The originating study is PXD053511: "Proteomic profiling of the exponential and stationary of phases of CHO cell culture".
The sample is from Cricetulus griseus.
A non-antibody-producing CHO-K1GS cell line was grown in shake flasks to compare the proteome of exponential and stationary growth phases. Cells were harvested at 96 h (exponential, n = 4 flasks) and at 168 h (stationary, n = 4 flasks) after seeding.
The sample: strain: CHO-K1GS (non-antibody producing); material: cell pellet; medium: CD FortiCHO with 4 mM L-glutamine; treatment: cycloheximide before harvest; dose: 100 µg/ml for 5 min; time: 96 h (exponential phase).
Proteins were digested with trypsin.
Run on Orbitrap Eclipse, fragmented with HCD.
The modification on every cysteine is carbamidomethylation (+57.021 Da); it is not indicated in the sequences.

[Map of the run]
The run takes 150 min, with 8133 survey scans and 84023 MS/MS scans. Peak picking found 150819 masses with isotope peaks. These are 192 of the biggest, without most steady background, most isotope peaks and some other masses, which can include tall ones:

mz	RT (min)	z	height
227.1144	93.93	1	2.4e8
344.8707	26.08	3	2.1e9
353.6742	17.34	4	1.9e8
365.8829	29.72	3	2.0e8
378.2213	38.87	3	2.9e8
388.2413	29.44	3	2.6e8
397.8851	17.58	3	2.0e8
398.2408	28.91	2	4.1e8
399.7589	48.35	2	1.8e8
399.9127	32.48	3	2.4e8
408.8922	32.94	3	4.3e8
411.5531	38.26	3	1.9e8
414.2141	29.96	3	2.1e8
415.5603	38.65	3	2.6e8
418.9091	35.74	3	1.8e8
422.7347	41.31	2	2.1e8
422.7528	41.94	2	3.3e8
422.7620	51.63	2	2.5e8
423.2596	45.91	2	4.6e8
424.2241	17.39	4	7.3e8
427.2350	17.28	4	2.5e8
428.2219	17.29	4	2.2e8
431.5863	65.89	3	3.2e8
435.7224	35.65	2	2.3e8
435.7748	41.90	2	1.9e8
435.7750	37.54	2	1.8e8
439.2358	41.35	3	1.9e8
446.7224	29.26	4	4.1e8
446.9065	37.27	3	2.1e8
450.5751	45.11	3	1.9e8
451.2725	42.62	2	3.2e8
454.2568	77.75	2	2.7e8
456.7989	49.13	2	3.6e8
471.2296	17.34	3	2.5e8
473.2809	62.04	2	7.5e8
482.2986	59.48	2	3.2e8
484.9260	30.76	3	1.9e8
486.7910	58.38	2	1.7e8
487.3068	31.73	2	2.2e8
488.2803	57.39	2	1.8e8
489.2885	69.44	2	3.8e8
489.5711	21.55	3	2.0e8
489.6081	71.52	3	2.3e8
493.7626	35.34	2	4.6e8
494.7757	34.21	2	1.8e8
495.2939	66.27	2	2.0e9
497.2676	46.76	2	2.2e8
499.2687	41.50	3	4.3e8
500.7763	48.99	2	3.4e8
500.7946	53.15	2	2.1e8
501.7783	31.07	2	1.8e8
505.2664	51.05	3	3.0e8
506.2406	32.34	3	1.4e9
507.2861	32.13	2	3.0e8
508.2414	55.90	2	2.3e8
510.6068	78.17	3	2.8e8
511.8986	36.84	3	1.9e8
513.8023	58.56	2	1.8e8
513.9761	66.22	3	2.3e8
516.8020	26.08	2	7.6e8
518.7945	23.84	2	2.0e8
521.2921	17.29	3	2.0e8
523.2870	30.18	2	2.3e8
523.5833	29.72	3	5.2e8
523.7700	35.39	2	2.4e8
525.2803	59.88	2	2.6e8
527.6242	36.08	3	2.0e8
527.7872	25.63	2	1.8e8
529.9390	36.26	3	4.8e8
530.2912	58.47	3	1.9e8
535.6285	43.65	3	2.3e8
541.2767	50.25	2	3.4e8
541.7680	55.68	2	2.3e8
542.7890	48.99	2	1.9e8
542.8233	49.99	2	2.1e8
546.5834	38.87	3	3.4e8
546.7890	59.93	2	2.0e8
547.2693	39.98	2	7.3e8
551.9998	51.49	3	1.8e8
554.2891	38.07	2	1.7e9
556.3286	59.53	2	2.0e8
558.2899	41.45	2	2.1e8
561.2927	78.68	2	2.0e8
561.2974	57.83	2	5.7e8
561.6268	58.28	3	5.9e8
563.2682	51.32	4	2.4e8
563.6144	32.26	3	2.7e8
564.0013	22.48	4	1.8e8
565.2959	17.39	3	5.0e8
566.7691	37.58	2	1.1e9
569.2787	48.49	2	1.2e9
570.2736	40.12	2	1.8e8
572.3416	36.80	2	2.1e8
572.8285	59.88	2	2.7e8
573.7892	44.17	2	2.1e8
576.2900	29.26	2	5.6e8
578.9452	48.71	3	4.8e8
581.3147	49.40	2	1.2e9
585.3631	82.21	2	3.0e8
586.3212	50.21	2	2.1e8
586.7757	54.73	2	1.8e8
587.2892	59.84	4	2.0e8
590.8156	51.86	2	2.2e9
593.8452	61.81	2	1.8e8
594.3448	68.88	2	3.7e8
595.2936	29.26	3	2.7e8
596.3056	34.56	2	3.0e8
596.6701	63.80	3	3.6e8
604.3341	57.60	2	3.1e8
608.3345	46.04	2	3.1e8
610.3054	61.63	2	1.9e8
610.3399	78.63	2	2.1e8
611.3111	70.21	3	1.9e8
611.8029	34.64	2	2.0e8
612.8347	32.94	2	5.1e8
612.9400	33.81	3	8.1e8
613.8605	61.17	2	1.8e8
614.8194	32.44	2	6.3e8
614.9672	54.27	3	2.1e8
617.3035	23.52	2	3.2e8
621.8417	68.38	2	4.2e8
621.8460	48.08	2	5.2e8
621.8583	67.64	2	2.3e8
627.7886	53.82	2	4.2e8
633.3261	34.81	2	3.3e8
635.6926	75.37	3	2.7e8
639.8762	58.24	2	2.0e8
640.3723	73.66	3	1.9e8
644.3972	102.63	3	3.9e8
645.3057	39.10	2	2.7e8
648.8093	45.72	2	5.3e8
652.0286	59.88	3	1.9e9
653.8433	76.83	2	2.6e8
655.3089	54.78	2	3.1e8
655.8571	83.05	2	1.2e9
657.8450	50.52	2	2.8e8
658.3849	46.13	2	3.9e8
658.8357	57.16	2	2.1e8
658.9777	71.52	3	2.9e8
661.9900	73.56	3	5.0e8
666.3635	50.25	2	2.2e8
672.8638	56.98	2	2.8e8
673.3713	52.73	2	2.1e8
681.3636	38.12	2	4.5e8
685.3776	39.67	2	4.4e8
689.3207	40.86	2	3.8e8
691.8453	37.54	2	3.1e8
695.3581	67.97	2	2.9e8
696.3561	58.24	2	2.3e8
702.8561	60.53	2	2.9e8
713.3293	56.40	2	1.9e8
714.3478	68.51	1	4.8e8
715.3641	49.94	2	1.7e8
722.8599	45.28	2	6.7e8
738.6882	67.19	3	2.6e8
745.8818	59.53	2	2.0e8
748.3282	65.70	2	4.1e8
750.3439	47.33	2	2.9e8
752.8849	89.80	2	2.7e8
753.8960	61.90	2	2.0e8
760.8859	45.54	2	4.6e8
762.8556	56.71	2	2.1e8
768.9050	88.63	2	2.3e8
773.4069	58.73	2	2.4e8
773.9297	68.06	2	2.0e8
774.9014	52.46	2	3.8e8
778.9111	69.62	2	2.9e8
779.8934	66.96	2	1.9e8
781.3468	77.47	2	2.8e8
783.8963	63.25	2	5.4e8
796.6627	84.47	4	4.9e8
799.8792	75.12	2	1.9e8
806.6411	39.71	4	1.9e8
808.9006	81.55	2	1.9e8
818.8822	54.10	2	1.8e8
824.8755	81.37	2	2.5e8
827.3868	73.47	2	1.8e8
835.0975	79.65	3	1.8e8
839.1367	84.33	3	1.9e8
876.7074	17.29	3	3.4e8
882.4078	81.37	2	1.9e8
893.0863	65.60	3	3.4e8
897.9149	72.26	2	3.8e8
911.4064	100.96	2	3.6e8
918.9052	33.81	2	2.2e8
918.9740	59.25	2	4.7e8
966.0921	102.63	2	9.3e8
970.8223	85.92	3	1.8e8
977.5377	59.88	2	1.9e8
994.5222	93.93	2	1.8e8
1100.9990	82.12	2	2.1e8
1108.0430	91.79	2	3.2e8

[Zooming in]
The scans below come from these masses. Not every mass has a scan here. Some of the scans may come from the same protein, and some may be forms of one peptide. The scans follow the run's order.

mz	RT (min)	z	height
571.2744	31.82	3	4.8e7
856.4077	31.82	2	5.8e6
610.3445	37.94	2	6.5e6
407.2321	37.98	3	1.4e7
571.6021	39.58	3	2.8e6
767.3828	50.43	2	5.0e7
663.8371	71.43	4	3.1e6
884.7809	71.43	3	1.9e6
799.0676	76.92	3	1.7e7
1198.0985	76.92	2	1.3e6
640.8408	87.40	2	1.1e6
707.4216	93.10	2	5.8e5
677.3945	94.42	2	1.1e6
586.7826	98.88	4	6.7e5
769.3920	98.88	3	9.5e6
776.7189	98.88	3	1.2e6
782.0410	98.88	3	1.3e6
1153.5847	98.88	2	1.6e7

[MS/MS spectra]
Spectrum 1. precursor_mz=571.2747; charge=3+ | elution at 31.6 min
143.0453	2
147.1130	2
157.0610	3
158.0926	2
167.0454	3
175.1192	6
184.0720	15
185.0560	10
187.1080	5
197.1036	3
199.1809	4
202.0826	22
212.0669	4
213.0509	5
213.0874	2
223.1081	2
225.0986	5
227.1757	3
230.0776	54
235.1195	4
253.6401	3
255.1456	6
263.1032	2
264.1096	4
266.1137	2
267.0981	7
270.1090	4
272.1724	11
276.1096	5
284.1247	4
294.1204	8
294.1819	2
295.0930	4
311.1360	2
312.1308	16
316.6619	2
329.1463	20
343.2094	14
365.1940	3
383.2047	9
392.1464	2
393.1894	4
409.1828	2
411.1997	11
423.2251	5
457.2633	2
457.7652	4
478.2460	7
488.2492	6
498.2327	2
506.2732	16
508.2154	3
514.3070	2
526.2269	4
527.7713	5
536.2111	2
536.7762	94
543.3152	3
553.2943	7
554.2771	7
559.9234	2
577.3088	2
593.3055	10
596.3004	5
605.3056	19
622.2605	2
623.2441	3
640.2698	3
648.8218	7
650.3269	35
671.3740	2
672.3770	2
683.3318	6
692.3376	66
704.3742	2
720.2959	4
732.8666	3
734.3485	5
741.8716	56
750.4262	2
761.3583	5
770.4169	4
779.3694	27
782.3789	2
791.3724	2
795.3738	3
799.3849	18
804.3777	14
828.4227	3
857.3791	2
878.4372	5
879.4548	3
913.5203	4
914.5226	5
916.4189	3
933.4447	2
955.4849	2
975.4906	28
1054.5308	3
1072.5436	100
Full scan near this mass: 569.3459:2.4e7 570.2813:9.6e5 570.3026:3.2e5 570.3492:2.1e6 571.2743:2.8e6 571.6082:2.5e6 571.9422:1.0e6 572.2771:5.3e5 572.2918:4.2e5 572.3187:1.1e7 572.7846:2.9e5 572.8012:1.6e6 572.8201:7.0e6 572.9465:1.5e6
Candidate sequences:
1. NDVSSHPPVEGSYAPR | 99%
Source protein: Staphylococcal nuclease domain-containing protein (Snd1, A0A9J7JA06)
Annotation: y1-NH3 158.0926, y1 175.1192, int(VS) 187.1080, int(SH-CO) 197.1036, a2 202.0826, b2-H2O 212.0669, b2-NH3 213.0509, int(SH) 225.0986, b2 230.0776, int(HP) 235.1195, y4++ 253.6401, y2-NH3 255.1456, y2 272.1724, int(SSH-H2O) 294.1204, int(PPV) 294.1819, b3-H2O 311.1360, int(SSH) 312.1308, y6-H2O++ 316.6619, b3 329.1463, y3 343.2094, b8-NH3++ 409.1828, int(VSSH) 411.1997, int(PPVE) 423.2251, y9++ 488.2492, y4 506.2732, y10-H2O++ 527.7713, y10++ 536.7762, y5 593.3055, y11-H2O++ 596.3004, y11++ 605.3056, b6-H2O 622.2605, b6-NH3 623.2441, b6 640.2698, y12++ 648.8218, y6 650.3269, y13-H2O++ 683.3318, y13++ 692.3376, b7-NH3 720.2959, y14-H2O++ 732.8666, y14++ 741.8716, y7-H2O 761.3583, y7 779.3694, y15++ 799.3849, y8 878.4372, b9-NH3 916.4189, b9 933.4447, y9 975.4906, y10-H2O 1054.5308, y10 1072.5436

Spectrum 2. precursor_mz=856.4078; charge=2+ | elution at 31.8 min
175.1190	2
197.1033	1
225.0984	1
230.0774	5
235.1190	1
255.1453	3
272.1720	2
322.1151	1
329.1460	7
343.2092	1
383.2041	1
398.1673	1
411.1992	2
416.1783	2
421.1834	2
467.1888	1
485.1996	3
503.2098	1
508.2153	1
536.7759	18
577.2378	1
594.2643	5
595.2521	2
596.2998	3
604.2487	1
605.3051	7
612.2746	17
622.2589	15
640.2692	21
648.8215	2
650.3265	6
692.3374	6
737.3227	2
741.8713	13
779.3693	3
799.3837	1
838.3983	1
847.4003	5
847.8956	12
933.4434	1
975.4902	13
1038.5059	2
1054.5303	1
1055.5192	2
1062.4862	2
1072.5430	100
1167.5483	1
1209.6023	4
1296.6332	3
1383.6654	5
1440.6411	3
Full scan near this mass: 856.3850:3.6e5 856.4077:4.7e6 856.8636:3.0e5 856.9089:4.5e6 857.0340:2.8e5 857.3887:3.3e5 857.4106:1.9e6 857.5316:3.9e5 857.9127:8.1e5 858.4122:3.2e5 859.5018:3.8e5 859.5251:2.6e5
The same neutral mass as scan 1, in a different charge state and at about the same time. Recurring here: that scan's y9, y10, y10++, y11++, y12++, y13++, y14++ and y15++.
Candidate sequences:
1. NDVSSHPPVEGSYAPR | 99%
Source protein: Staphylococcal nuclease domain-containing protein (Snd1, A0A9J7JA06)
Annotation: y1 175.1190, int(SH-CO) 197.1033, int(SH) 225.0984, b2 230.0774, int(HP) 235.1190, y2-NH3 255.1453, y2 272.1720, b3 329.1460, y3 343.2092, b4-H2O 398.1673, int(VSSH) 411.1992, b4 416.1783, b5-H2O 485.1996, b5 503.2098, y10++ 536.7759, y11-H2O++ 596.2998, y11++ 605.3051, a6 612.2746, b6-H2O 622.2589, b6 640.2692, y12++ 648.8215, y6 650.3265, y13++ 692.3374, b7 737.3227, y14++ 741.8713, y7 779.3693, y15++ 799.3837, parent-H2O++ 847.4003, parent-NH3++ 847.8956, b9 933.4434, y9 975.4902, y10-H2O 1054.5303, y10-NH3 1055.5192, b10 1062.4862, y10 1072.5430, y11 1209.6023, y12 1296.6332, y13 1383.6654, b14 1440.6411

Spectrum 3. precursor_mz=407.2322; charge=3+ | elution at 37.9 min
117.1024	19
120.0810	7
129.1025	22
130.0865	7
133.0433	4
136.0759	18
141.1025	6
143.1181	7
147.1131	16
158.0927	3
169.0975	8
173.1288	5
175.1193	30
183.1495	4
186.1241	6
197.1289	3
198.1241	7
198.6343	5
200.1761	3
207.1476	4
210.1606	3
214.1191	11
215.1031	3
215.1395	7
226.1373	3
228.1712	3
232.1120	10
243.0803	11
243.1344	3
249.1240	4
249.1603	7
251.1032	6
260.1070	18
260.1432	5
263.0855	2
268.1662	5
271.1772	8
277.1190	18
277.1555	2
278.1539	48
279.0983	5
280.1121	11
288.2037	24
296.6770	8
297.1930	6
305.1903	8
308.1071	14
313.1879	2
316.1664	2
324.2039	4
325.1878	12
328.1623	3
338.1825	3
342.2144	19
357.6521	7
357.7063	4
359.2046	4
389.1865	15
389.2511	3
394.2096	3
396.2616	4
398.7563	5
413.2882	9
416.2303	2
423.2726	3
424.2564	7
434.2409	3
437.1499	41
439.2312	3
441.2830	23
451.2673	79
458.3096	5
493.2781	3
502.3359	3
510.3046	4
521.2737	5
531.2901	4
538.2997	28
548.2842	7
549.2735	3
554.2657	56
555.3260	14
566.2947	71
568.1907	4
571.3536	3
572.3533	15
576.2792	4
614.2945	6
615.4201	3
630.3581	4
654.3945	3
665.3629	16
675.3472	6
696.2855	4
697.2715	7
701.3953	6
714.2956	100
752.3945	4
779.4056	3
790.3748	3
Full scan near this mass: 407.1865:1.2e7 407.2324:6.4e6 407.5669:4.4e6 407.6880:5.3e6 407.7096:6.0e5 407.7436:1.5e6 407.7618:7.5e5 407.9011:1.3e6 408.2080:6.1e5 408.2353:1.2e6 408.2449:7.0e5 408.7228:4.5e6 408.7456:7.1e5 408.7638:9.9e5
Candidate sequences:
1. KVNVNVDYIR | 99%
Source protein: Staphylococcal nuclease domain-containing protein (Snd1, A0A9J7JA06)
Annotation: Imm-Y 136.0759, y1-NH3 158.0927, y1 175.1193, a2 200.1761, b2-H2O 210.1606, y3++ 226.1373, b2 228.1712, y2-NH3 271.1772, y2 288.2037, int(VNV) 313.1879, b3-H2O 324.2039, b3-NH3 325.1878, int(NVN) 328.1623, b3 342.2144, a4 413.2882, b4-H2O 423.2726, b4-NH3 424.2564, y3-NH3 434.2409, b4 441.2830, y3 451.2673, b5-NH3 538.2997, y4-H2O 548.2842, y4-NH3 549.2735, b5 555.3260, y4 566.2947, b6 654.3945, y5 665.3629, b7-NH3 752.3945, y6 779.4056

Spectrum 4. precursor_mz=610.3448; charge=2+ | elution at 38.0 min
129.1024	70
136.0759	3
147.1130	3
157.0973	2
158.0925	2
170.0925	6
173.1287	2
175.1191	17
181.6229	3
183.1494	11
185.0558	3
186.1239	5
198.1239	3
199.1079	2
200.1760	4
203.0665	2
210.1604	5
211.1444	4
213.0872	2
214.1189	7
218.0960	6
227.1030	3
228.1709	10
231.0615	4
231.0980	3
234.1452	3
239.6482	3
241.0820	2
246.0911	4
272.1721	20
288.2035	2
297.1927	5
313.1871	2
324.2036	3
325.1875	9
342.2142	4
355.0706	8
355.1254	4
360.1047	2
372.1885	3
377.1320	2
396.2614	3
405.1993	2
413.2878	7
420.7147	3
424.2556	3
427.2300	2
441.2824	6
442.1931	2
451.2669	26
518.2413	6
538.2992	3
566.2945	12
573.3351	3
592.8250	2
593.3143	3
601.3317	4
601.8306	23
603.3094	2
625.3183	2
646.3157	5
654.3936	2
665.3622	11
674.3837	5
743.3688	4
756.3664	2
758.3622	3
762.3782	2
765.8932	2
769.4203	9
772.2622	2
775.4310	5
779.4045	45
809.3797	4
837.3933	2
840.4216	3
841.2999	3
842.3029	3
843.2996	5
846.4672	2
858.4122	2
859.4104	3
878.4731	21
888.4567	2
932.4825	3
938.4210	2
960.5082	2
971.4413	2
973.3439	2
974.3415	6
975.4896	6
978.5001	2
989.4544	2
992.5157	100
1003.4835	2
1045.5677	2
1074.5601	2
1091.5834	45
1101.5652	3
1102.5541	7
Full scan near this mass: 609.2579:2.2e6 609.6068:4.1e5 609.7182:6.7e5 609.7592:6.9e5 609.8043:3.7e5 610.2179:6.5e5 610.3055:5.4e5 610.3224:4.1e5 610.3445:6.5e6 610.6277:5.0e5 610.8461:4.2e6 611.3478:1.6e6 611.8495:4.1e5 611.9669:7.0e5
The same neutral mass as scan 3, in a different charge state and at about the same time. Shared peaks include that scan's b4, b6, y1, y2, y3, y4, y5 and y6.
Candidate sequences:
1. KVNVNVDYIR | 99%
Source protein: Staphylococcal nuclease domain-containing protein (Snd1, A0A9J7JA06)
Annotation: Imm-Y 136.0759, y1-NH3 158.0925, y1 175.1191, int(VN-CO) 186.1239, a2 200.1760, b2-H2O 210.1604, b2-NH3 211.1444, int(VN) 214.1189, b2 228.1709, y2 288.2035, int(VNV) 313.1871, b3-H2O 324.2036, b3-NH3 325.1875, b3 342.2142, a4 413.2878, b4-NH3 424.2556, int(VNVN) 427.2300, b4 441.2824, y3 451.2669, b5-NH3 538.2992, y4 566.2945, parent-NH3++ 601.8306, b6 654.3936, y5 665.3622, y6-NH3 762.3782, b7 769.4203, y6 779.4045, y7 878.4731, b8 932.4825, y8-NH3 975.4896, y8 992.5157, b9 1045.5677, y9-NH3 1074.5601, y9 1091.5834

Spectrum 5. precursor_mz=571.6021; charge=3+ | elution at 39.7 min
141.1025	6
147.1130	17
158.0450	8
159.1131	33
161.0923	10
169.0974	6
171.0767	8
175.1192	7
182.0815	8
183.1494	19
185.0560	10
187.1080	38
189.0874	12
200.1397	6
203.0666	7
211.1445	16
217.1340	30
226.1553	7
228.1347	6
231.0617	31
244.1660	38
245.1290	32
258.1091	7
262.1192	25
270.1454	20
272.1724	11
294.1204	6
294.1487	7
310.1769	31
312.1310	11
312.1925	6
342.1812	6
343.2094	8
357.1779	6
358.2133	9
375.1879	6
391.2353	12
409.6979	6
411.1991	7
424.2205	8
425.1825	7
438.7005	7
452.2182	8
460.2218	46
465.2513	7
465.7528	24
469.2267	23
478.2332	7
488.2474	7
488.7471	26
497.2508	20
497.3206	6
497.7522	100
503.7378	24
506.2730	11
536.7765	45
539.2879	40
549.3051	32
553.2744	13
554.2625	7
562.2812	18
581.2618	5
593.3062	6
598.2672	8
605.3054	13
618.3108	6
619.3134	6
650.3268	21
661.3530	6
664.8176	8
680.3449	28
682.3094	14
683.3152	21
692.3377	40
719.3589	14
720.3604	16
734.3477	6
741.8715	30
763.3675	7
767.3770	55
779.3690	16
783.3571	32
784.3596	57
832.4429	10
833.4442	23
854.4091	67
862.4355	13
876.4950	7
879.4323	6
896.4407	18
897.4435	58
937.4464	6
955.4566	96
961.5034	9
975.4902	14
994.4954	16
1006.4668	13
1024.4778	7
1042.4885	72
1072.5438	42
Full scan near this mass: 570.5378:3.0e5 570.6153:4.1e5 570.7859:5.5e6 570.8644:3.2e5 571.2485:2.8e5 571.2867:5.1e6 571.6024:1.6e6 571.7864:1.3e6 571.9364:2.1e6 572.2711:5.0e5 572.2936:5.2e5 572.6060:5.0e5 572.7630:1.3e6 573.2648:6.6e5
Against scan 1, this peptide measures about 0.98 Da heavier. The peaks in common include that scan's y7, y9, y9++, y10, y10++, y11++, y13++ and y14++. Moved by the same mass: that scan's b2 to 231.0617.
Candidate sequences:
1. N[Deamidated]DVSSHPPVEGSYAPR | 95%
Source protein: Staphylococcal nuclease domain-containing protein (Snd1, A0A9J7JA06)
Annotation: y1 175.1192, a2 203.0666, b2 231.0617, y4-NH3++ 245.1290, y2 272.1724, y3 343.2094, y9++ 488.2474, y4 506.2730, y10++ 536.7765, y5 593.3062, y11++ 605.3054, y6 650.3268, y13++ 692.3377, y14++ 741.8715, y7 779.3690, y9 975.4902, y10 1072.5438

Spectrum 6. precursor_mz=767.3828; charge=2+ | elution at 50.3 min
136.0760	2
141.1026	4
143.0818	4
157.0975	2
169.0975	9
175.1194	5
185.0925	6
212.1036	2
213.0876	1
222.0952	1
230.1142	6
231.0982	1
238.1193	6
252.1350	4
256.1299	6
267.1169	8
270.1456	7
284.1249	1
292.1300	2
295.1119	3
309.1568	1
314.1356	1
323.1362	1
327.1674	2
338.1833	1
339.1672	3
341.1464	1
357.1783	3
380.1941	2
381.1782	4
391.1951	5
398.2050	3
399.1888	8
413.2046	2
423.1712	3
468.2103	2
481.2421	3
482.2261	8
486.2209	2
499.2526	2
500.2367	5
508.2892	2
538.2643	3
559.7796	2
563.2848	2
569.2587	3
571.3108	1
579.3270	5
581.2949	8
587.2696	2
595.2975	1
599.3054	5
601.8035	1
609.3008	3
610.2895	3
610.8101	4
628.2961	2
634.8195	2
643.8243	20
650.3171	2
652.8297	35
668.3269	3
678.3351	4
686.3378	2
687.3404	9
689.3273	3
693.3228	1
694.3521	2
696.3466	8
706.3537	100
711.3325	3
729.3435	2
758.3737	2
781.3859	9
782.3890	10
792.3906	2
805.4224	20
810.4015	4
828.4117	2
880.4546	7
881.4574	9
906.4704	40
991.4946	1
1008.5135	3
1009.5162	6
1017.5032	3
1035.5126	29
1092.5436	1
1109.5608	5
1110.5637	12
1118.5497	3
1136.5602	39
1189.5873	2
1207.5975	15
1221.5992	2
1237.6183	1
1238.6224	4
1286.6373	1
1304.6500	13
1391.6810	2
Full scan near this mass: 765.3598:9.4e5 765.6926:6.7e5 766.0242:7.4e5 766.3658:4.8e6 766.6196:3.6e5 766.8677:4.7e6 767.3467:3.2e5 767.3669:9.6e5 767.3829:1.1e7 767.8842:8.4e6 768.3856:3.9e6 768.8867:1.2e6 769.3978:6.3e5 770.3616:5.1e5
Candidate sequences:
1. AASPATETVPAFSER | 99%
Source protein: Staphylococcal nuclease domain-containing protein (Snd1, A0A9J7JA06)
Annotation: int(PA-CO) 141.1026, b2 143.0818, int(SP-CO) 157.0975, int(PA) 169.0975, y1 175.1194, int(SP) 185.0925, b3-H2O 212.1036, int(TE-H2O) 213.0876, b3 230.1142, int(TE) 231.0982, int(ASP-H2O) 238.1193, int(PAT-H2O) 252.1350, int(ASP) 256.1299, int(PAT) 270.1456, b4-H2O 309.1568, b4 327.1674, int(SPAT) 357.1783, b5-H2O 380.1941, y3 391.1951, b5 398.2050, int(PATE) 399.1888, b6-H2O 481.2421, b6 499.2526, int(PATET) 500.2367, y4 538.2643, y10-H2O++ 559.7796, y11-H2O++ 595.2975, int(PATETV) 599.3054, y5 609.3008, b7-H2O 610.2895, b7 628.2961, y12-H2O++ 643.8243, y12++ 652.8297, y13-H2O++ 687.3404, y6-NH3 689.3273, y13++ 696.3466, y6 706.3537, b8-H2O 711.3325, b8 729.3435, parent-H2O++ 758.3737, y7 805.4224, b9-H2O 810.4015, b9 828.4117, y8 906.4704, y9-H2O 1017.5032, y9 1035.5126, y10-H2O 1118.5497, y10 1136.5602, y11-H2O 1189.5873, y11 1207.5975, y12-H2O 1286.6373, y12 1304.6500, y13 1391.6810
Probably co-isolated: MYQTQVSDAGLYR/2 at m/z 766.37, with b2 295.1119, y2 338.1833, b3 423.1712, y4 508.2892, y5 579.3270, y6 694.3521, y7 781.3859, y8 880.4546, y9 1008.5135, y10 1109.5608, y11 1237.6183

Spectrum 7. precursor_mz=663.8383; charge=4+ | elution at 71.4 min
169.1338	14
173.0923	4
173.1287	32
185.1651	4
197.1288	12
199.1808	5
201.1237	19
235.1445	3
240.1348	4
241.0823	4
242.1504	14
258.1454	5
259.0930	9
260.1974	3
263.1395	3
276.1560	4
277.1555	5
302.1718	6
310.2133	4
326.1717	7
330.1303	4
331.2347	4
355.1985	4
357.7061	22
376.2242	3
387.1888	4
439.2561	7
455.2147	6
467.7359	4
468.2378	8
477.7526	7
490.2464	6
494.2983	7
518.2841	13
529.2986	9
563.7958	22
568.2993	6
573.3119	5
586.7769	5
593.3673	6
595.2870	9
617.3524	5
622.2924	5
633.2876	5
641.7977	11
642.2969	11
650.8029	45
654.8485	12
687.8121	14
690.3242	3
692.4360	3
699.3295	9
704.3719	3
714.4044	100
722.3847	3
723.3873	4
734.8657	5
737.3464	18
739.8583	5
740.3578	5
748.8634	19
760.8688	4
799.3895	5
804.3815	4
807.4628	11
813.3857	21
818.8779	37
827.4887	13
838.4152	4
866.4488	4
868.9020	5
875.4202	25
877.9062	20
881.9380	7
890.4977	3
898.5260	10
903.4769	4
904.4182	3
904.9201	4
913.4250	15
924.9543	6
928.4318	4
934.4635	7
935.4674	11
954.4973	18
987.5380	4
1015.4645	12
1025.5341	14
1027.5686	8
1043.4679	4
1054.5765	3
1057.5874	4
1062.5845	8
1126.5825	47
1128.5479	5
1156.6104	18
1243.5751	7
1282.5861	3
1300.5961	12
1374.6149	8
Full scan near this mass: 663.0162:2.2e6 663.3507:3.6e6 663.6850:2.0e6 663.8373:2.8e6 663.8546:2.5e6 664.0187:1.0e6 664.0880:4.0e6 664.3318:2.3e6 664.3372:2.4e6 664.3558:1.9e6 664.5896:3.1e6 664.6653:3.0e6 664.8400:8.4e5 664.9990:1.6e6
Candidate sequences:
1. EKVWAHYEEQPVEEALPVLEEK | 99%
Source protein: Staphylococcal nuclease domain-containing protein (Snd1, A0A9J7JA06)
Annotation: int(PV-CO) 169.1338, int(PV) 197.1288, b2-H2O 240.1348, int(EE-H2O) 241.0823, b2 258.1454, int(EE) 259.0930, y2 276.1560, int(LPV) 310.2133, int(PVE) 326.1717, int(EEA) 330.1303, y6++ 357.7061, y3-H2O 387.1888, int(PVLE) 439.2561, int(PVEE) 455.2147, y4 518.2841, int(PVLEE) 568.2993, b9++ 586.7769, y5 617.3524, b10-H2O++ 641.7977, b10-H2O++ 13C 642.2969, b10++ 650.8029, b11-H2O++ 690.3242, b11++ 699.3295, y6 714.4044, b12-H2O++ 739.8583, b12-H2O++ 13C 740.3578, b12++ 748.8634, b13-H2O++ 804.3815, b13++ 813.3857, y7 827.4887, b14-H2O++ 868.9020, b14++ 877.9062, y8 898.5260, b15-H2O++ 904.4182, b15-NH3++ 904.9201, b15++ 913.4250, y9 1027.5686, y10 1156.6104, b10-H2O 1282.5861, b10 1300.5961
Probably co-isolated: TVTAM[Oxidation]DVVYALK/2 at m/z 663.85, with b2 201.1237, y2 260.1974, b3 302.1718, y3 331.2347, y4 494.2983, y5 593.3673, y6 692.4360, y7 807.4628, y8 954.4973, y9 1025.5341, y10 1126.5825

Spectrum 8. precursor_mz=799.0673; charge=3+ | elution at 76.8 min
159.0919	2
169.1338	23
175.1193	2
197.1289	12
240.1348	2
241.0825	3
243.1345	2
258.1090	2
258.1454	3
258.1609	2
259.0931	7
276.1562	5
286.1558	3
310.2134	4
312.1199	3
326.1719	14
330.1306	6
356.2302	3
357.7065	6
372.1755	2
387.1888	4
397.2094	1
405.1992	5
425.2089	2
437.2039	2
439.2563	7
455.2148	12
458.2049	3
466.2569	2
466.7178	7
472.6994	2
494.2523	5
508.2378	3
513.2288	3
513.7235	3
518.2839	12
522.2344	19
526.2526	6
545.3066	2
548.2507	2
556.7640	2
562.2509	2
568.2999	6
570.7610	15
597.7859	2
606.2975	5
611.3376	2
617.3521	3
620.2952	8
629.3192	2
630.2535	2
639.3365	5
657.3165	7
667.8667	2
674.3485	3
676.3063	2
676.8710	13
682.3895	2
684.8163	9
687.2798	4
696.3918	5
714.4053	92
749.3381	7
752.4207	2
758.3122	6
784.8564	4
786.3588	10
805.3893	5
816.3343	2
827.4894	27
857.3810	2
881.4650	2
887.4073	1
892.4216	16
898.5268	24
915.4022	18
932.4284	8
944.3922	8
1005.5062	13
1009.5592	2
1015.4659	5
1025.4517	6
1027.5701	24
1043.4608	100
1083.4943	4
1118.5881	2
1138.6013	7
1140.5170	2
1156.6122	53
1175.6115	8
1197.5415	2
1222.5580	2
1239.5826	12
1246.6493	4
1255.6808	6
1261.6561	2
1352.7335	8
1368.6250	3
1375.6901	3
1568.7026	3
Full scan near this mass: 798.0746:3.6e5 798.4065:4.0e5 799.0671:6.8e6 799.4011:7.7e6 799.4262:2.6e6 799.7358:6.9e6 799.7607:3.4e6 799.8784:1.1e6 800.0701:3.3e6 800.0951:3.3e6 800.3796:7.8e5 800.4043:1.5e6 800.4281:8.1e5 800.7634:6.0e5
Relative to scan 7, this peptide measures about 257.14 Da lighter. Shared peaks include scan 7's y4, y5, y6, y6++, y7, y8, y9 and y10. Shifted by that mass, divided by the ion's charge: that scan's b9++ to 458.2049 (b7++ here), b10 to 1043.4608 (b8 here), b10++ to 522.2344 (b8++ here), b11++ to 570.7610 (b9++ here), b12++ to 620.2952 (b10++ here).
Candidate sequences:
1. VWAHYEEQPVEEALPVLEEK | 99%
Source protein: Staphylococcal nuclease domain-containing protein (Snd1, A0A9J7JA06)
Annotation: Imm-W 159.0919, int(PV-CO) 169.1338, int(PV) 197.1289, int(EE-H2O) 241.0825, int(LE) 243.1345, int(EQ) 258.1090, y2-H2O 258.1454, a2 258.1609, int(EE) 259.0931, y2 276.1562, b2 286.1558, int(LPV) 310.2134, int(EEA-H2O) 312.1199, int(PVE) 326.1719, int(EEA) 330.1306, y6++ 357.7065, int(LEE) 372.1755, y3-H2O 387.1888, y3 405.1992, int(PVLE) 439.2563, int(PVEE) 455.2148, b7++ 458.2049, a4 466.2569, b4 494.2523, b8-H2O++ 513.2288, b8-NH3++ 513.7235, y4 518.2839, b8++ 522.2344, int(PVEEA) 526.2526, b9-NH3++ 562.2509, int(PVLEE) 568.2999, b9++ 570.7610, y5 617.3521, b10++ 620.2952, a5 629.3192, int(PVEEAL) 639.3365, b5 657.3165, y12-H2O++ 667.8667, b11-NH3++ 676.3063, y12++ 676.8710, b11++ 684.8163, y6-H2O 696.3918, y6 714.4053, b12++ 749.3381, b13++ 784.8564, b6 786.3588, y7 827.4894, a7 887.4073, y8 898.5268, b7 915.4022, y9-H2O 1009.5592, a8 1015.4659, b8-H2O 1025.4517, y9 1027.5701, b8 1043.4608, y10-H2O 1138.6013, b9 1140.5170, y10 1156.6122, b10-NH3 1222.5580, b10 1239.5826, y11 1255.6808, y12 1352.7335, b11 1368.6250, b13 1568.7026
Probably co-isolated: QKVPAQQLQEAGILSMEELQR/3 at m/z 799.43, with y1 175.1193, b3 356.2302, y4 545.3066, y5 674.3485, y6 805.3893, y7 892.4216, y8 1005.5062, y9 1118.5881, y10 1175.6115, y11 1246.6493, y12 1375.6901

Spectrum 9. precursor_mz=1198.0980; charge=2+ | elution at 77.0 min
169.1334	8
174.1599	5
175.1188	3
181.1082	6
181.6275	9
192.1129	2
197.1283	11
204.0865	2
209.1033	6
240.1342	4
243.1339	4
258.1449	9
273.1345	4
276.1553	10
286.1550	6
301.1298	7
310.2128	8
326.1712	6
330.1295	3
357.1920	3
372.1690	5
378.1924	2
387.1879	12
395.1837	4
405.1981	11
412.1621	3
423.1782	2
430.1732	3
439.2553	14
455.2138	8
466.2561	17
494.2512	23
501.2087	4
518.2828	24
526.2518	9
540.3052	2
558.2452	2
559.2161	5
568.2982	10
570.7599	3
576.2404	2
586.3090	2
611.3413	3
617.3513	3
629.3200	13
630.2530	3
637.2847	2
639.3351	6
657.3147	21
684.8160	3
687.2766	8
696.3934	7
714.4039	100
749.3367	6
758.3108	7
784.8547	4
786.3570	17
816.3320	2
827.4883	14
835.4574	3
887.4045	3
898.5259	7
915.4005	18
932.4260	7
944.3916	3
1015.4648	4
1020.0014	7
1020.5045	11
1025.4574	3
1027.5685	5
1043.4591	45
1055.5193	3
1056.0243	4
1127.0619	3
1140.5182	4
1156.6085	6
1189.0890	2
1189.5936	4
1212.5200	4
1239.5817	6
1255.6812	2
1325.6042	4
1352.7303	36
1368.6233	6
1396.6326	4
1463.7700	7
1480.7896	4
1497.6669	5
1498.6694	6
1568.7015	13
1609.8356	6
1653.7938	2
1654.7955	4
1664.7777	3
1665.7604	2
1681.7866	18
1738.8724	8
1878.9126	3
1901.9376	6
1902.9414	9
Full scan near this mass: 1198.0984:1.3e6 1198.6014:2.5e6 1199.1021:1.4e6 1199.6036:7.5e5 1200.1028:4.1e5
The same neutral mass as scan 8, at another charge and at about the same time. The peaks in common include scan 8's y5, y6, y7, y8, y9, y10, y11 and y12.
Candidate sequences:
1. VWAHYEEQPVEEALPVLEEK | 99%
Source protein: Staphylococcal nuclease domain-containing protein (Snd1, A0A9J7JA06)
Annotation: int(PV-CO) 169.1334, int(AH-CO) 181.1082, int(PV) 197.1283, int(AH) 209.1033, int(LE) 243.1339, y2-H2O 258.1449, int(HY-CO) 273.1345, y2 276.1553, b2 286.1550, int(HY) 301.1298, int(LPV) 310.2128, int(PVE) 326.1712, int(EEA) 330.1295, b3 357.1920, int(AHY) 372.1690, y3-H2O 387.1879, int(WAH) 395.1837, y3 405.1981, int(HYE-H2O) 412.1621, int(HYE) 430.1732, int(PVLE) 439.2553, int(PVEE) 455.2138, a4 466.2561, b4 494.2512, int(AHYE) 501.2087, y4 518.2828, int(PVEEA) 526.2518, int(WAHY) 558.2452, int(HYEE) 559.2161, int(PVLEE) 568.2982, y5 617.3513, a5 629.3200, int(PVEEAL) 639.3351, b5 657.3147, b11++ 684.8160, y6-H2O 696.3934, y6 714.4039, b12++ 749.3367, b13++ 784.8547, b6 786.3570, y7 827.4883, a7 887.4045, y8 898.5259, b7 915.4005, a8 1015.4648, y17++ 1020.0014, y17++ 13C 1020.5045, b8-H2O 1025.4574, y9 1027.5685, b8 1043.4591, y18++ 1055.5193, y18++ 13C 1056.0243, b9 1140.5182, y10 1156.6085, parent-H2O++ 1189.0890, parent-H2O++ 13C 1189.5936, b10 1239.5817, y11 1255.6812, y12 1352.7303, b11 1368.6233, y13-NH3 1463.7700, y13 1480.7896, b12 1497.6669, b12 13C 1498.6694, b13 1568.7015, y14 1609.8356, a14 1653.7938, a14 13C 1654.7955, b14 1681.7866, y15 1738.8724, y16 1901.9376, y16 13C 1902.9414

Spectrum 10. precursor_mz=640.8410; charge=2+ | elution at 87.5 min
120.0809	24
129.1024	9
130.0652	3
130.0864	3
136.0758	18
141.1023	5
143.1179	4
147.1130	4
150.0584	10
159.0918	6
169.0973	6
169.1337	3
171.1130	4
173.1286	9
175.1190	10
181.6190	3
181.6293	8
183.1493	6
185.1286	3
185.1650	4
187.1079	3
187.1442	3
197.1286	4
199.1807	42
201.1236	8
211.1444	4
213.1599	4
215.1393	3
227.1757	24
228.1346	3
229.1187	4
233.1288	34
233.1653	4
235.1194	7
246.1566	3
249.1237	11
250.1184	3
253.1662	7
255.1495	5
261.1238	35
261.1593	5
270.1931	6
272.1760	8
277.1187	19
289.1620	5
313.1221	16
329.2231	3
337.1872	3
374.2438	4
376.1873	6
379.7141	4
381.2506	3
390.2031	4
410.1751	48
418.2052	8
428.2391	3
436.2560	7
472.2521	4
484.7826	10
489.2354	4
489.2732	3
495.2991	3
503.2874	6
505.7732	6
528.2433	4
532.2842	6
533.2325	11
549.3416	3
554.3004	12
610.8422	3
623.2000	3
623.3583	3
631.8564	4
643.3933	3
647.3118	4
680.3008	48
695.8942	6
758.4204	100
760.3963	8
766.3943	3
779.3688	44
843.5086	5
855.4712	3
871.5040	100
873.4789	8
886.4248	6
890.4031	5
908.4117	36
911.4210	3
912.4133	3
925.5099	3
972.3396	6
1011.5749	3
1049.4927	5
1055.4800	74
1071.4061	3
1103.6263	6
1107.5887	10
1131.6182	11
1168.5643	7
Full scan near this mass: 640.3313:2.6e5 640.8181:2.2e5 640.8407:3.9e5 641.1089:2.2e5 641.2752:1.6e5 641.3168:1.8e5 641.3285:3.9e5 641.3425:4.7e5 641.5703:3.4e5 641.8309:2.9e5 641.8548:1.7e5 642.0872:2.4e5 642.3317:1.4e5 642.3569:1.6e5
Candidate sequences:
1. LRPLYDIPYM | 99%
Source protein: Staphylococcal nuclease domain-containing protein (Snd1, A0A9J7JA06)
Annotation: Imm-Y 136.0758, y1 150.0584, b2-NH3 253.1662, b2 270.1931, y2 313.1221, b6++ 379.7141, y3 410.1751, b7++ 436.2560, b8++ 484.7826, int(PLYD) 489.2354, b5 643.3933, b6 758.4204, a7 843.5086, b7 871.5040, a9 1103.6263, b9 1131.6182

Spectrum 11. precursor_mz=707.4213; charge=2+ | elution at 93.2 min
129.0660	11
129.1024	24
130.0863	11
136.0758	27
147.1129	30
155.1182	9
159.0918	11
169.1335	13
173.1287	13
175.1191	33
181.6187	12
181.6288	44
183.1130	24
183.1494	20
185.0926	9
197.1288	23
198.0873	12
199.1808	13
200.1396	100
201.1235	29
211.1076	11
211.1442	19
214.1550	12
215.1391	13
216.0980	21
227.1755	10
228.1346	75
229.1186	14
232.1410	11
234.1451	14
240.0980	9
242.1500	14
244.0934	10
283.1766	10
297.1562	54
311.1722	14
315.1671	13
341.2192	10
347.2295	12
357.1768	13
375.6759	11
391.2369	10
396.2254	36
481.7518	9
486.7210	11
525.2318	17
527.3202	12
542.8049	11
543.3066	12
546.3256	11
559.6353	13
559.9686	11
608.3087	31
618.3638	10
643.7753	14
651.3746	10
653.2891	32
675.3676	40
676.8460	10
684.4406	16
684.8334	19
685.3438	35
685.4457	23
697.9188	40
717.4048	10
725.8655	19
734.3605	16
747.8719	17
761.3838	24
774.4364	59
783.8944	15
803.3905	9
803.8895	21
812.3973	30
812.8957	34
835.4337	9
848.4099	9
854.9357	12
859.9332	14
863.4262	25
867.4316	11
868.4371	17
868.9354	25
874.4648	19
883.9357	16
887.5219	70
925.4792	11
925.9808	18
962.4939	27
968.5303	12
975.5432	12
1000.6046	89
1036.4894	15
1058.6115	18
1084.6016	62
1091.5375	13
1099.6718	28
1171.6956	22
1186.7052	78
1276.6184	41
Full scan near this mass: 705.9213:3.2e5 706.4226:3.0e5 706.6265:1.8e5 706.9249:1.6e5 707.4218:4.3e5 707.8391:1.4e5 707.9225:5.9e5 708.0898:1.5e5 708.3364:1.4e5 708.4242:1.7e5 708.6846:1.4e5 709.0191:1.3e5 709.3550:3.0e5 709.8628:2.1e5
Candidate sequences:
1. NLSVLLVEQALSK | 99%
Source protein: Staphylococcal nuclease domain-containing protein (Snd1, A0A9J7JA06)
Annotation: y1-H2O 129.1024, y1-NH3 130.0863, y1 147.1129, a2 200.1396, b2-NH3 211.1076, b2 228.1346, y2 234.1451, b3-H2O 297.1562, b3 315.1671, y3 347.2295, int(VEQ) 357.1768, b4-H2O 396.2254, b5 527.3202, y5 546.3256, y6 675.3676, y7 774.4364, y8 887.5219, y9 1000.6046, y10 1099.6718, y11 1186.7052

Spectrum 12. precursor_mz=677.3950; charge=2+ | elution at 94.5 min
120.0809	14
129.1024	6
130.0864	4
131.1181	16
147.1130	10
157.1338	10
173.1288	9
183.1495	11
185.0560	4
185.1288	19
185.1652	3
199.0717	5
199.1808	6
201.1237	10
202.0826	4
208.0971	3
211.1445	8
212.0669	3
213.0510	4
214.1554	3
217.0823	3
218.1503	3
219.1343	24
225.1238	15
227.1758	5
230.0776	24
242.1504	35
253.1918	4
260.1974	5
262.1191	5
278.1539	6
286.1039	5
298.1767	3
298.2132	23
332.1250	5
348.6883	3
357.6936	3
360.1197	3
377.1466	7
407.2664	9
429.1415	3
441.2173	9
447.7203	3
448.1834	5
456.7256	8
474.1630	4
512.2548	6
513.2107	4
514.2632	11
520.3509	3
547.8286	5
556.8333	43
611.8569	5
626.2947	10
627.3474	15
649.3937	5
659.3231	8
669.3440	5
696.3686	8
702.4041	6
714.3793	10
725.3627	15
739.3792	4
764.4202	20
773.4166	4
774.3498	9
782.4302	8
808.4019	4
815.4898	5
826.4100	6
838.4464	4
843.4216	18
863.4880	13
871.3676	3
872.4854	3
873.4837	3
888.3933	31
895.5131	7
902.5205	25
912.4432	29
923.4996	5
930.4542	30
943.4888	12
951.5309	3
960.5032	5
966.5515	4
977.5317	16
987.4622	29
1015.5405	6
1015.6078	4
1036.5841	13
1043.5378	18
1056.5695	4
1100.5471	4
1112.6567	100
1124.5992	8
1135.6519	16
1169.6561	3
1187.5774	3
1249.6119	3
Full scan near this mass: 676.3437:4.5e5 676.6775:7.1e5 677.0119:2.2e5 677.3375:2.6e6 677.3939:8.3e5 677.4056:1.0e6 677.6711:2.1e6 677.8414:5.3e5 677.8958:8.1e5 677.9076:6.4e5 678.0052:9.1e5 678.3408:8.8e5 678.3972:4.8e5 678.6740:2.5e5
Candidate sequences:
1. ALLLPDHYLVTV | 80%
Source protein: Staphylococcal nuclease domain-containing protein (Snd1, A0A9J7JA06), if the peptide is right
Annotation: a2 157.1338, b2 185.1288, y2-H2O 201.1237, y2 219.1343, b3 298.2132, b8 923.4996, y8 943.4888, b9 1036.5841, y9 1056.5695, b10 1135.6519, y10 1169.6561

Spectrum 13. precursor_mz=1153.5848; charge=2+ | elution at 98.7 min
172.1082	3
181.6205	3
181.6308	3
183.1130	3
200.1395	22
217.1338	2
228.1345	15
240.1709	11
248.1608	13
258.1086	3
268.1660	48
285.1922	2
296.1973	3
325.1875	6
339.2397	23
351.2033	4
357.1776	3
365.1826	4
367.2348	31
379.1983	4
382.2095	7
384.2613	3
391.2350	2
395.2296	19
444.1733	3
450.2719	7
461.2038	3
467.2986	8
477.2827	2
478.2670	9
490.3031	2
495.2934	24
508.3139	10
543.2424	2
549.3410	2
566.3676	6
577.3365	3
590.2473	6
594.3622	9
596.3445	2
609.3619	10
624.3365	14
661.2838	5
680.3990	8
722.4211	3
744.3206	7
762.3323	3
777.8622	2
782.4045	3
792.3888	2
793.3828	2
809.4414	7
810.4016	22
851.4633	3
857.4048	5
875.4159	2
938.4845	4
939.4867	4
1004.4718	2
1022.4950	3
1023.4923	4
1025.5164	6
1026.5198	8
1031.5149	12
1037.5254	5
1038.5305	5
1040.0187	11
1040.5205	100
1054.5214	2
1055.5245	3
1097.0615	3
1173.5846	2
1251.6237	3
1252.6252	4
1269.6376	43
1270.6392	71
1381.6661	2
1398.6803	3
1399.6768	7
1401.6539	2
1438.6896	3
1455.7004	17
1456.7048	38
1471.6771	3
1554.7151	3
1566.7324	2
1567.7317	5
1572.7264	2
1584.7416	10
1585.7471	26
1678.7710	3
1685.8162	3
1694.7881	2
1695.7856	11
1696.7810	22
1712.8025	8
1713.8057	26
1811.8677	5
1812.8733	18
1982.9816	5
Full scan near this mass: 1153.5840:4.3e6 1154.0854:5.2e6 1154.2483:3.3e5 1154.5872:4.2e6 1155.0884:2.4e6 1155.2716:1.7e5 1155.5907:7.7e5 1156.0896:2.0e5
Candidate sequences:
1. NLPGLVQEGEPFSEEATLFTK | 99%
Source protein: Staphylococcal nuclease domain-containing protein (Snd1, A0A9J7JA06)
Annotation: a2 200.1395, b2 228.1345, y2 248.1608, int(LPG) 268.1660, b3 325.1875, int(VQE) 357.1776, b4-NH3 365.1826, int(PGLV) 367.2348, b4 382.2095, y3 395.2296, int(QEGE) 444.1733, int(EPFS) 461.2038, a5 467.2986, b5-H2O 477.2827, b5-NH3 478.2670, y4-H2O 490.3031, b5 495.2934, y4 508.3139, a6 566.3676, b6-NH3 577.3365, int(PFSEE) 590.2473, b6 594.3622, y5 609.3619, int(PGLVQE) 624.3365, int(PFSEEA) 661.2838, y6 680.3990, b7 722.4211, y7 809.4414, b8 851.4633, y8 938.4845, y8 13C 939.4867, y9 1025.5164, y9 13C 1026.5198, y19-NH3++ 1031.5149, b10 1037.5254, b10 13C 1038.5305, y19++ 1040.0187, y11-H2O 1251.6237, y11 1269.6376, y12-NH3 1381.6661, y12 1398.6803, y13 1455.7004, y14-H2O 1566.7324, y14-NH3 1567.7317, y14 1584.7416, y15-H2O 1694.7881, y15-NH3 1695.7856, y15-NH3 13C 1696.7810, y15 1712.8025, y16 1811.8677

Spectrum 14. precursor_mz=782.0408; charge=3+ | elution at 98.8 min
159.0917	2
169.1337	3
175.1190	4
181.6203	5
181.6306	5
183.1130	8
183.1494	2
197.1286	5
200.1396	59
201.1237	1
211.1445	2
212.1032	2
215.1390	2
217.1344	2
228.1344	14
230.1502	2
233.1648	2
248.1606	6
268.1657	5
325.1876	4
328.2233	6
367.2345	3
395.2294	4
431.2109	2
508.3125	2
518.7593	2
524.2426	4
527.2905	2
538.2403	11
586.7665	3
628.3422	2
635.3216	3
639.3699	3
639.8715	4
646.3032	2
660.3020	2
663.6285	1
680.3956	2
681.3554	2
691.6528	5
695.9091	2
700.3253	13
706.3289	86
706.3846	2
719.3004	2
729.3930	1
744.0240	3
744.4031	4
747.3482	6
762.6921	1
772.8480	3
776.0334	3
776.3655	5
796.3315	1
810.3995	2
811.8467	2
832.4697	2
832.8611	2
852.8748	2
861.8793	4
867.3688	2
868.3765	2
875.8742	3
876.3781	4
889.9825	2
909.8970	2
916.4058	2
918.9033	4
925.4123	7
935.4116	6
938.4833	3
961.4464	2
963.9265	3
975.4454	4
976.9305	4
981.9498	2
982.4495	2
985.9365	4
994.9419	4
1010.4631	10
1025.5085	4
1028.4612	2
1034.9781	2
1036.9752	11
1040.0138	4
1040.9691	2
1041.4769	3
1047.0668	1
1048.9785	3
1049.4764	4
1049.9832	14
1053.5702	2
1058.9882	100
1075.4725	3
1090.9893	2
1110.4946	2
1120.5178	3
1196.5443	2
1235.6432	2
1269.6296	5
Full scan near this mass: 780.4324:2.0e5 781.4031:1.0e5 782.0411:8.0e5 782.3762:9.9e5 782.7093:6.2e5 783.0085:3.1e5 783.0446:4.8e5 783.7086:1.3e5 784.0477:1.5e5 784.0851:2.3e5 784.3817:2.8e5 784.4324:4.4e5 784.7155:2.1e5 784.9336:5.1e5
Relative to scan 13, the neutral mass is about 37.95 Da heavier. Shared peaks include that scan's b3, y2, y3, y4, y6, y8, y9 and y11. Shifted by that mass, divided by the ion's charge: scan 13's b10 to 1075.4725, y19++ to 1058.9882.
Candidate sequences:
1. NLPGLVQEGEPFSEEATLFTK plus a calcium ion in place of two protons (+37.947 Da), site not determined | 90%
Source protein: Staphylococcal nuclease domain-containing protein (Snd1, A0A9J7JA06)
Annotation: int(LP-CO) 183.1494, int(TL-H2O) 197.1286, a2 200.1396, int(LP) 211.1445, int(TL) 215.1390, b2 228.1344, y2-H2O 230.1502, y2 248.1606, int(LPG) 268.1657, b3 325.1876, int(PGLV) 367.2345, y3 395.2294, y4 508.3125, y11++ 635.3216, y6 680.3956, y19+++ 706.3289, y20+++ 744.0240, parent-H2O+++ 776.0334, parent-NH3+++ 776.3655, y14++ 811.8467, y15-NH3++ 867.3688, y15++ 875.8742, y15++ 13C 876.3781, y16-H2O++ 916.4058, y16++ 925.4123, y8 938.4833, y17++ 981.9498, y17++ 13C 982.4495, y18++ 1010.4631, y9 1025.5085, y19-H2O++ 1049.9832, y19++ 1058.9882, b10 1075.4725, y11 1269.6296

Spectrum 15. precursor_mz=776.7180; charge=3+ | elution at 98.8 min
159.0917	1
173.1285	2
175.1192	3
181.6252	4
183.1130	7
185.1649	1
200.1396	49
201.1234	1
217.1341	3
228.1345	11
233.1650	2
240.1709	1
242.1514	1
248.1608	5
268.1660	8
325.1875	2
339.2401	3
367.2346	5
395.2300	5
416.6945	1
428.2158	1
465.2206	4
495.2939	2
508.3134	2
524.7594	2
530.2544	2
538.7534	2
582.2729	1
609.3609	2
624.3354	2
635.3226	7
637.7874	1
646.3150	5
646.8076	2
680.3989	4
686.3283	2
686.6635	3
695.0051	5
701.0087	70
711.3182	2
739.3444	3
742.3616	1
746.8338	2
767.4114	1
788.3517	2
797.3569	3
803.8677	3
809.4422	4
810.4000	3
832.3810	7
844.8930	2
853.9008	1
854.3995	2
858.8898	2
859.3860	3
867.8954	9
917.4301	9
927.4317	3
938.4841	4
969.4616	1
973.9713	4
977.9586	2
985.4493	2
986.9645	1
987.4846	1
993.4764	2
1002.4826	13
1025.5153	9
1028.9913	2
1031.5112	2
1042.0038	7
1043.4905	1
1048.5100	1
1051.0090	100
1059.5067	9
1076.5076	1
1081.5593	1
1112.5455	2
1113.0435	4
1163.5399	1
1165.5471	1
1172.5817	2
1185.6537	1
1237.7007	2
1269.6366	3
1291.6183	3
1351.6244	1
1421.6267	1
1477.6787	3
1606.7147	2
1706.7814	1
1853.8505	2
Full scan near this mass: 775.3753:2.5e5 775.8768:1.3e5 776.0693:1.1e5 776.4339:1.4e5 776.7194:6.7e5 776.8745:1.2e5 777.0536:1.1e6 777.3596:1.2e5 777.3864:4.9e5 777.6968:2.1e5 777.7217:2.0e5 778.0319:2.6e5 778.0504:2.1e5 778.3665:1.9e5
Against scan 13, this peptide measures about 21.98 Da heavier. Recurring here: scan 13's y3, y4, y5, y6, y7, y8, y9 and y11. Moved by the same mass, divided by the ion's charge: that scan's b10 to 1059.5067, y13 to 1477.6787, y14 to 1606.7147, y19++ to 1051.0090.
Candidate sequences:
1. NLPGLVQEGEPFSEEATLFTK plus a sodium ion in place of a proton (+21.982 Da), site not determined | 90%
Source protein: Staphylococcal nuclease domain-containing protein (Snd1, A0A9J7JA06)
Annotation: a2 200.1396, b2 228.1345, y2 248.1608, int(LPG) 268.1660, b3 325.1875, int(PGLV) 367.2346, y3 395.2300, b5 495.2939, y4 508.3134, y5 609.3609, int(PGLVQE) 624.3354, y11++ 635.3226, y6 680.3989, y19+++ 701.0087, y13++ 739.3444, y14++ 803.8677, y7 809.4422, y15-H2O++ 858.8898, y15-NH3++ 859.3860, y15++ 867.8954, y16++ 917.4301, y8 938.4841, y17++ 973.9713, y18-H2O++ 993.4764, y18++ 1002.4826, y9 1025.5153, a10 1031.5112, y19-H2O++ 1042.0038, y19++ 1051.0090, b10 1059.5067, y10 1172.5817, y11 1269.6366, y13 1477.6787, y14 1606.7147

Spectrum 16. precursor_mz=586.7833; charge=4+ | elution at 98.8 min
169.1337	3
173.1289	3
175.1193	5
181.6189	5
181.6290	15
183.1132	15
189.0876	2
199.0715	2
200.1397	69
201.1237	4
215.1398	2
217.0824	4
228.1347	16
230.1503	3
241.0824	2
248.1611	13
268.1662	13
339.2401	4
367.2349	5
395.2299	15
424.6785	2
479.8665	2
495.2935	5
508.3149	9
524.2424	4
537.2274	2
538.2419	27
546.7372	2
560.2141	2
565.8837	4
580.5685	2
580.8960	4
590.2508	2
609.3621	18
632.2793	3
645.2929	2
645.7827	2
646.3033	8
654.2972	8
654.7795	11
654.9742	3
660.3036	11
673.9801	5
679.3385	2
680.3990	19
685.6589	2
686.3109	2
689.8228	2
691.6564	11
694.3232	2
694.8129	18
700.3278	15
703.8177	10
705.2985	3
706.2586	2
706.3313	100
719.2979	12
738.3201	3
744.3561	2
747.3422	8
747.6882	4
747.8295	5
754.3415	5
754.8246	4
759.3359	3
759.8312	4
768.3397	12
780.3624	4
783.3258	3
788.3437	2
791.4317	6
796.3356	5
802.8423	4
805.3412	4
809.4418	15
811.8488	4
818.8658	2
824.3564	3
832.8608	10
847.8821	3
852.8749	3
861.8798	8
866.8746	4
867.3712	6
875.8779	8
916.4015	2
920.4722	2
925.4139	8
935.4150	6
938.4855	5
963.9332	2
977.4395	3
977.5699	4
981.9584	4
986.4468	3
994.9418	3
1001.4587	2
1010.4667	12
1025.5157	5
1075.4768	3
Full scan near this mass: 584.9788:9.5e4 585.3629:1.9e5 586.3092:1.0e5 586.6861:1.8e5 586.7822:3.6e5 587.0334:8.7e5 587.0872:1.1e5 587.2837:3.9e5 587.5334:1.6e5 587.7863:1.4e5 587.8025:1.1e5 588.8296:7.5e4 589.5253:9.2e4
The same neutral mass as scan 14, in a different charge state and at about the same time. Recurring here: scan 14's y6, y8, y9, y14++, y15++, y16++, y17++ and y18++.
Candidate sequences:
1. NLPGLVQEGEPFSEEATLFTK, carrying a calcium ion in place of two protons (+37.947 Da) at an undetermined site | 90%
Source protein: Staphylococcal nuclease domain-containing protein (Snd1, A0A9J7JA06)
Annotation: a2 200.1397, b2 228.1347, y2-H2O 230.1503, y2 248.1611, int(LPG) 268.1662, int(PGLV) 367.2349, y3 395.2299, b5 495.2935, y4 508.3149, int(PFSEE) 590.2508, y5 609.3621, y6 680.3990, y7-H2O 791.4317, y14-H2O++ 802.8423, y7 809.4418, y14++ 811.8488, y15-H2O++ 866.8746, y15-NH3++ 867.3712, y15++ 875.8779, y16-H2O++ 916.4015, y8-H2O 920.4722, y16++ 925.4139, y8 938.4855, y17++ 981.9584, y18-H2O++ 1001.4587, y18++ 1010.4667, y9 1025.5157, b10 1075.4768

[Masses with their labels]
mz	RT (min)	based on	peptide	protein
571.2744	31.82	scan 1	NDVSSHPPVEGSYAPR	Snd1
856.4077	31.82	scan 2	NDVSSHPPVEGSYAPR	Snd1
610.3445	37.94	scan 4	KVNVNVDYIR	Snd1
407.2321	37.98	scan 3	KVNVNVDYIR	Snd1
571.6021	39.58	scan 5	N[Deamidated]DVSSHPPVEGSYAPR	Snd1
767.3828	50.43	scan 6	AASPATETVPAFSER	Snd1
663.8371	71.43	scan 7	EKVWAHYEEQPVEEALPVLEEK	Snd1
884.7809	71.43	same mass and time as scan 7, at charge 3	EKVWAHYEEQPVEEALPVLEEK	Snd1
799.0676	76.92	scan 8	VWAHYEEQPVEEALPVLEEK	Snd1
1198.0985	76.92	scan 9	VWAHYEEQPVEEALPVLEEK	Snd1
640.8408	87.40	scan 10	LRPLYDIPYM	Snd1
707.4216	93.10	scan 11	NLSVLLVEQALSK	Snd1
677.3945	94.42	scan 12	ALLLPDHYLVTV (uncertain)	Snd1, if the peptide is right
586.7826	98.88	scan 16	NLPGLVQEGEPFSEEATLFTK with a calcium ion in place of two protons (+37.947 Da); the site is not settled	Snd1
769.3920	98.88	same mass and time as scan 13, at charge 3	NLPGLVQEGEPFSEEATLFTK	Snd1
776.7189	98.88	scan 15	NLPGLVQEGEPFSEEATLFTK with a sodium ion in place of a proton (+21.982 Da) (unlocalised)	Snd1
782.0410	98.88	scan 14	NLPGLVQEGEPFSEEATLFTK with a calcium ion in place of two protons (+37.947 Da) (unlocalised)	Snd1
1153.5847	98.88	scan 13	NLPGLVQEGEPFSEEATLFTK	Snd1

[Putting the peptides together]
- Scans 1, 2, 3, 4, 5, 6, 7, 8, 9, 10, 11, 13, 14, 15 and 16: 8 peptides of Staphylococcal nuclease domain-containing protein (Snd1, A0A9J7JA06). These scans cover residues 390-399, 414-438, 566-586, 617-629, 655-676 and 716-731 of its 921 residues. Scan 12 may belong here too.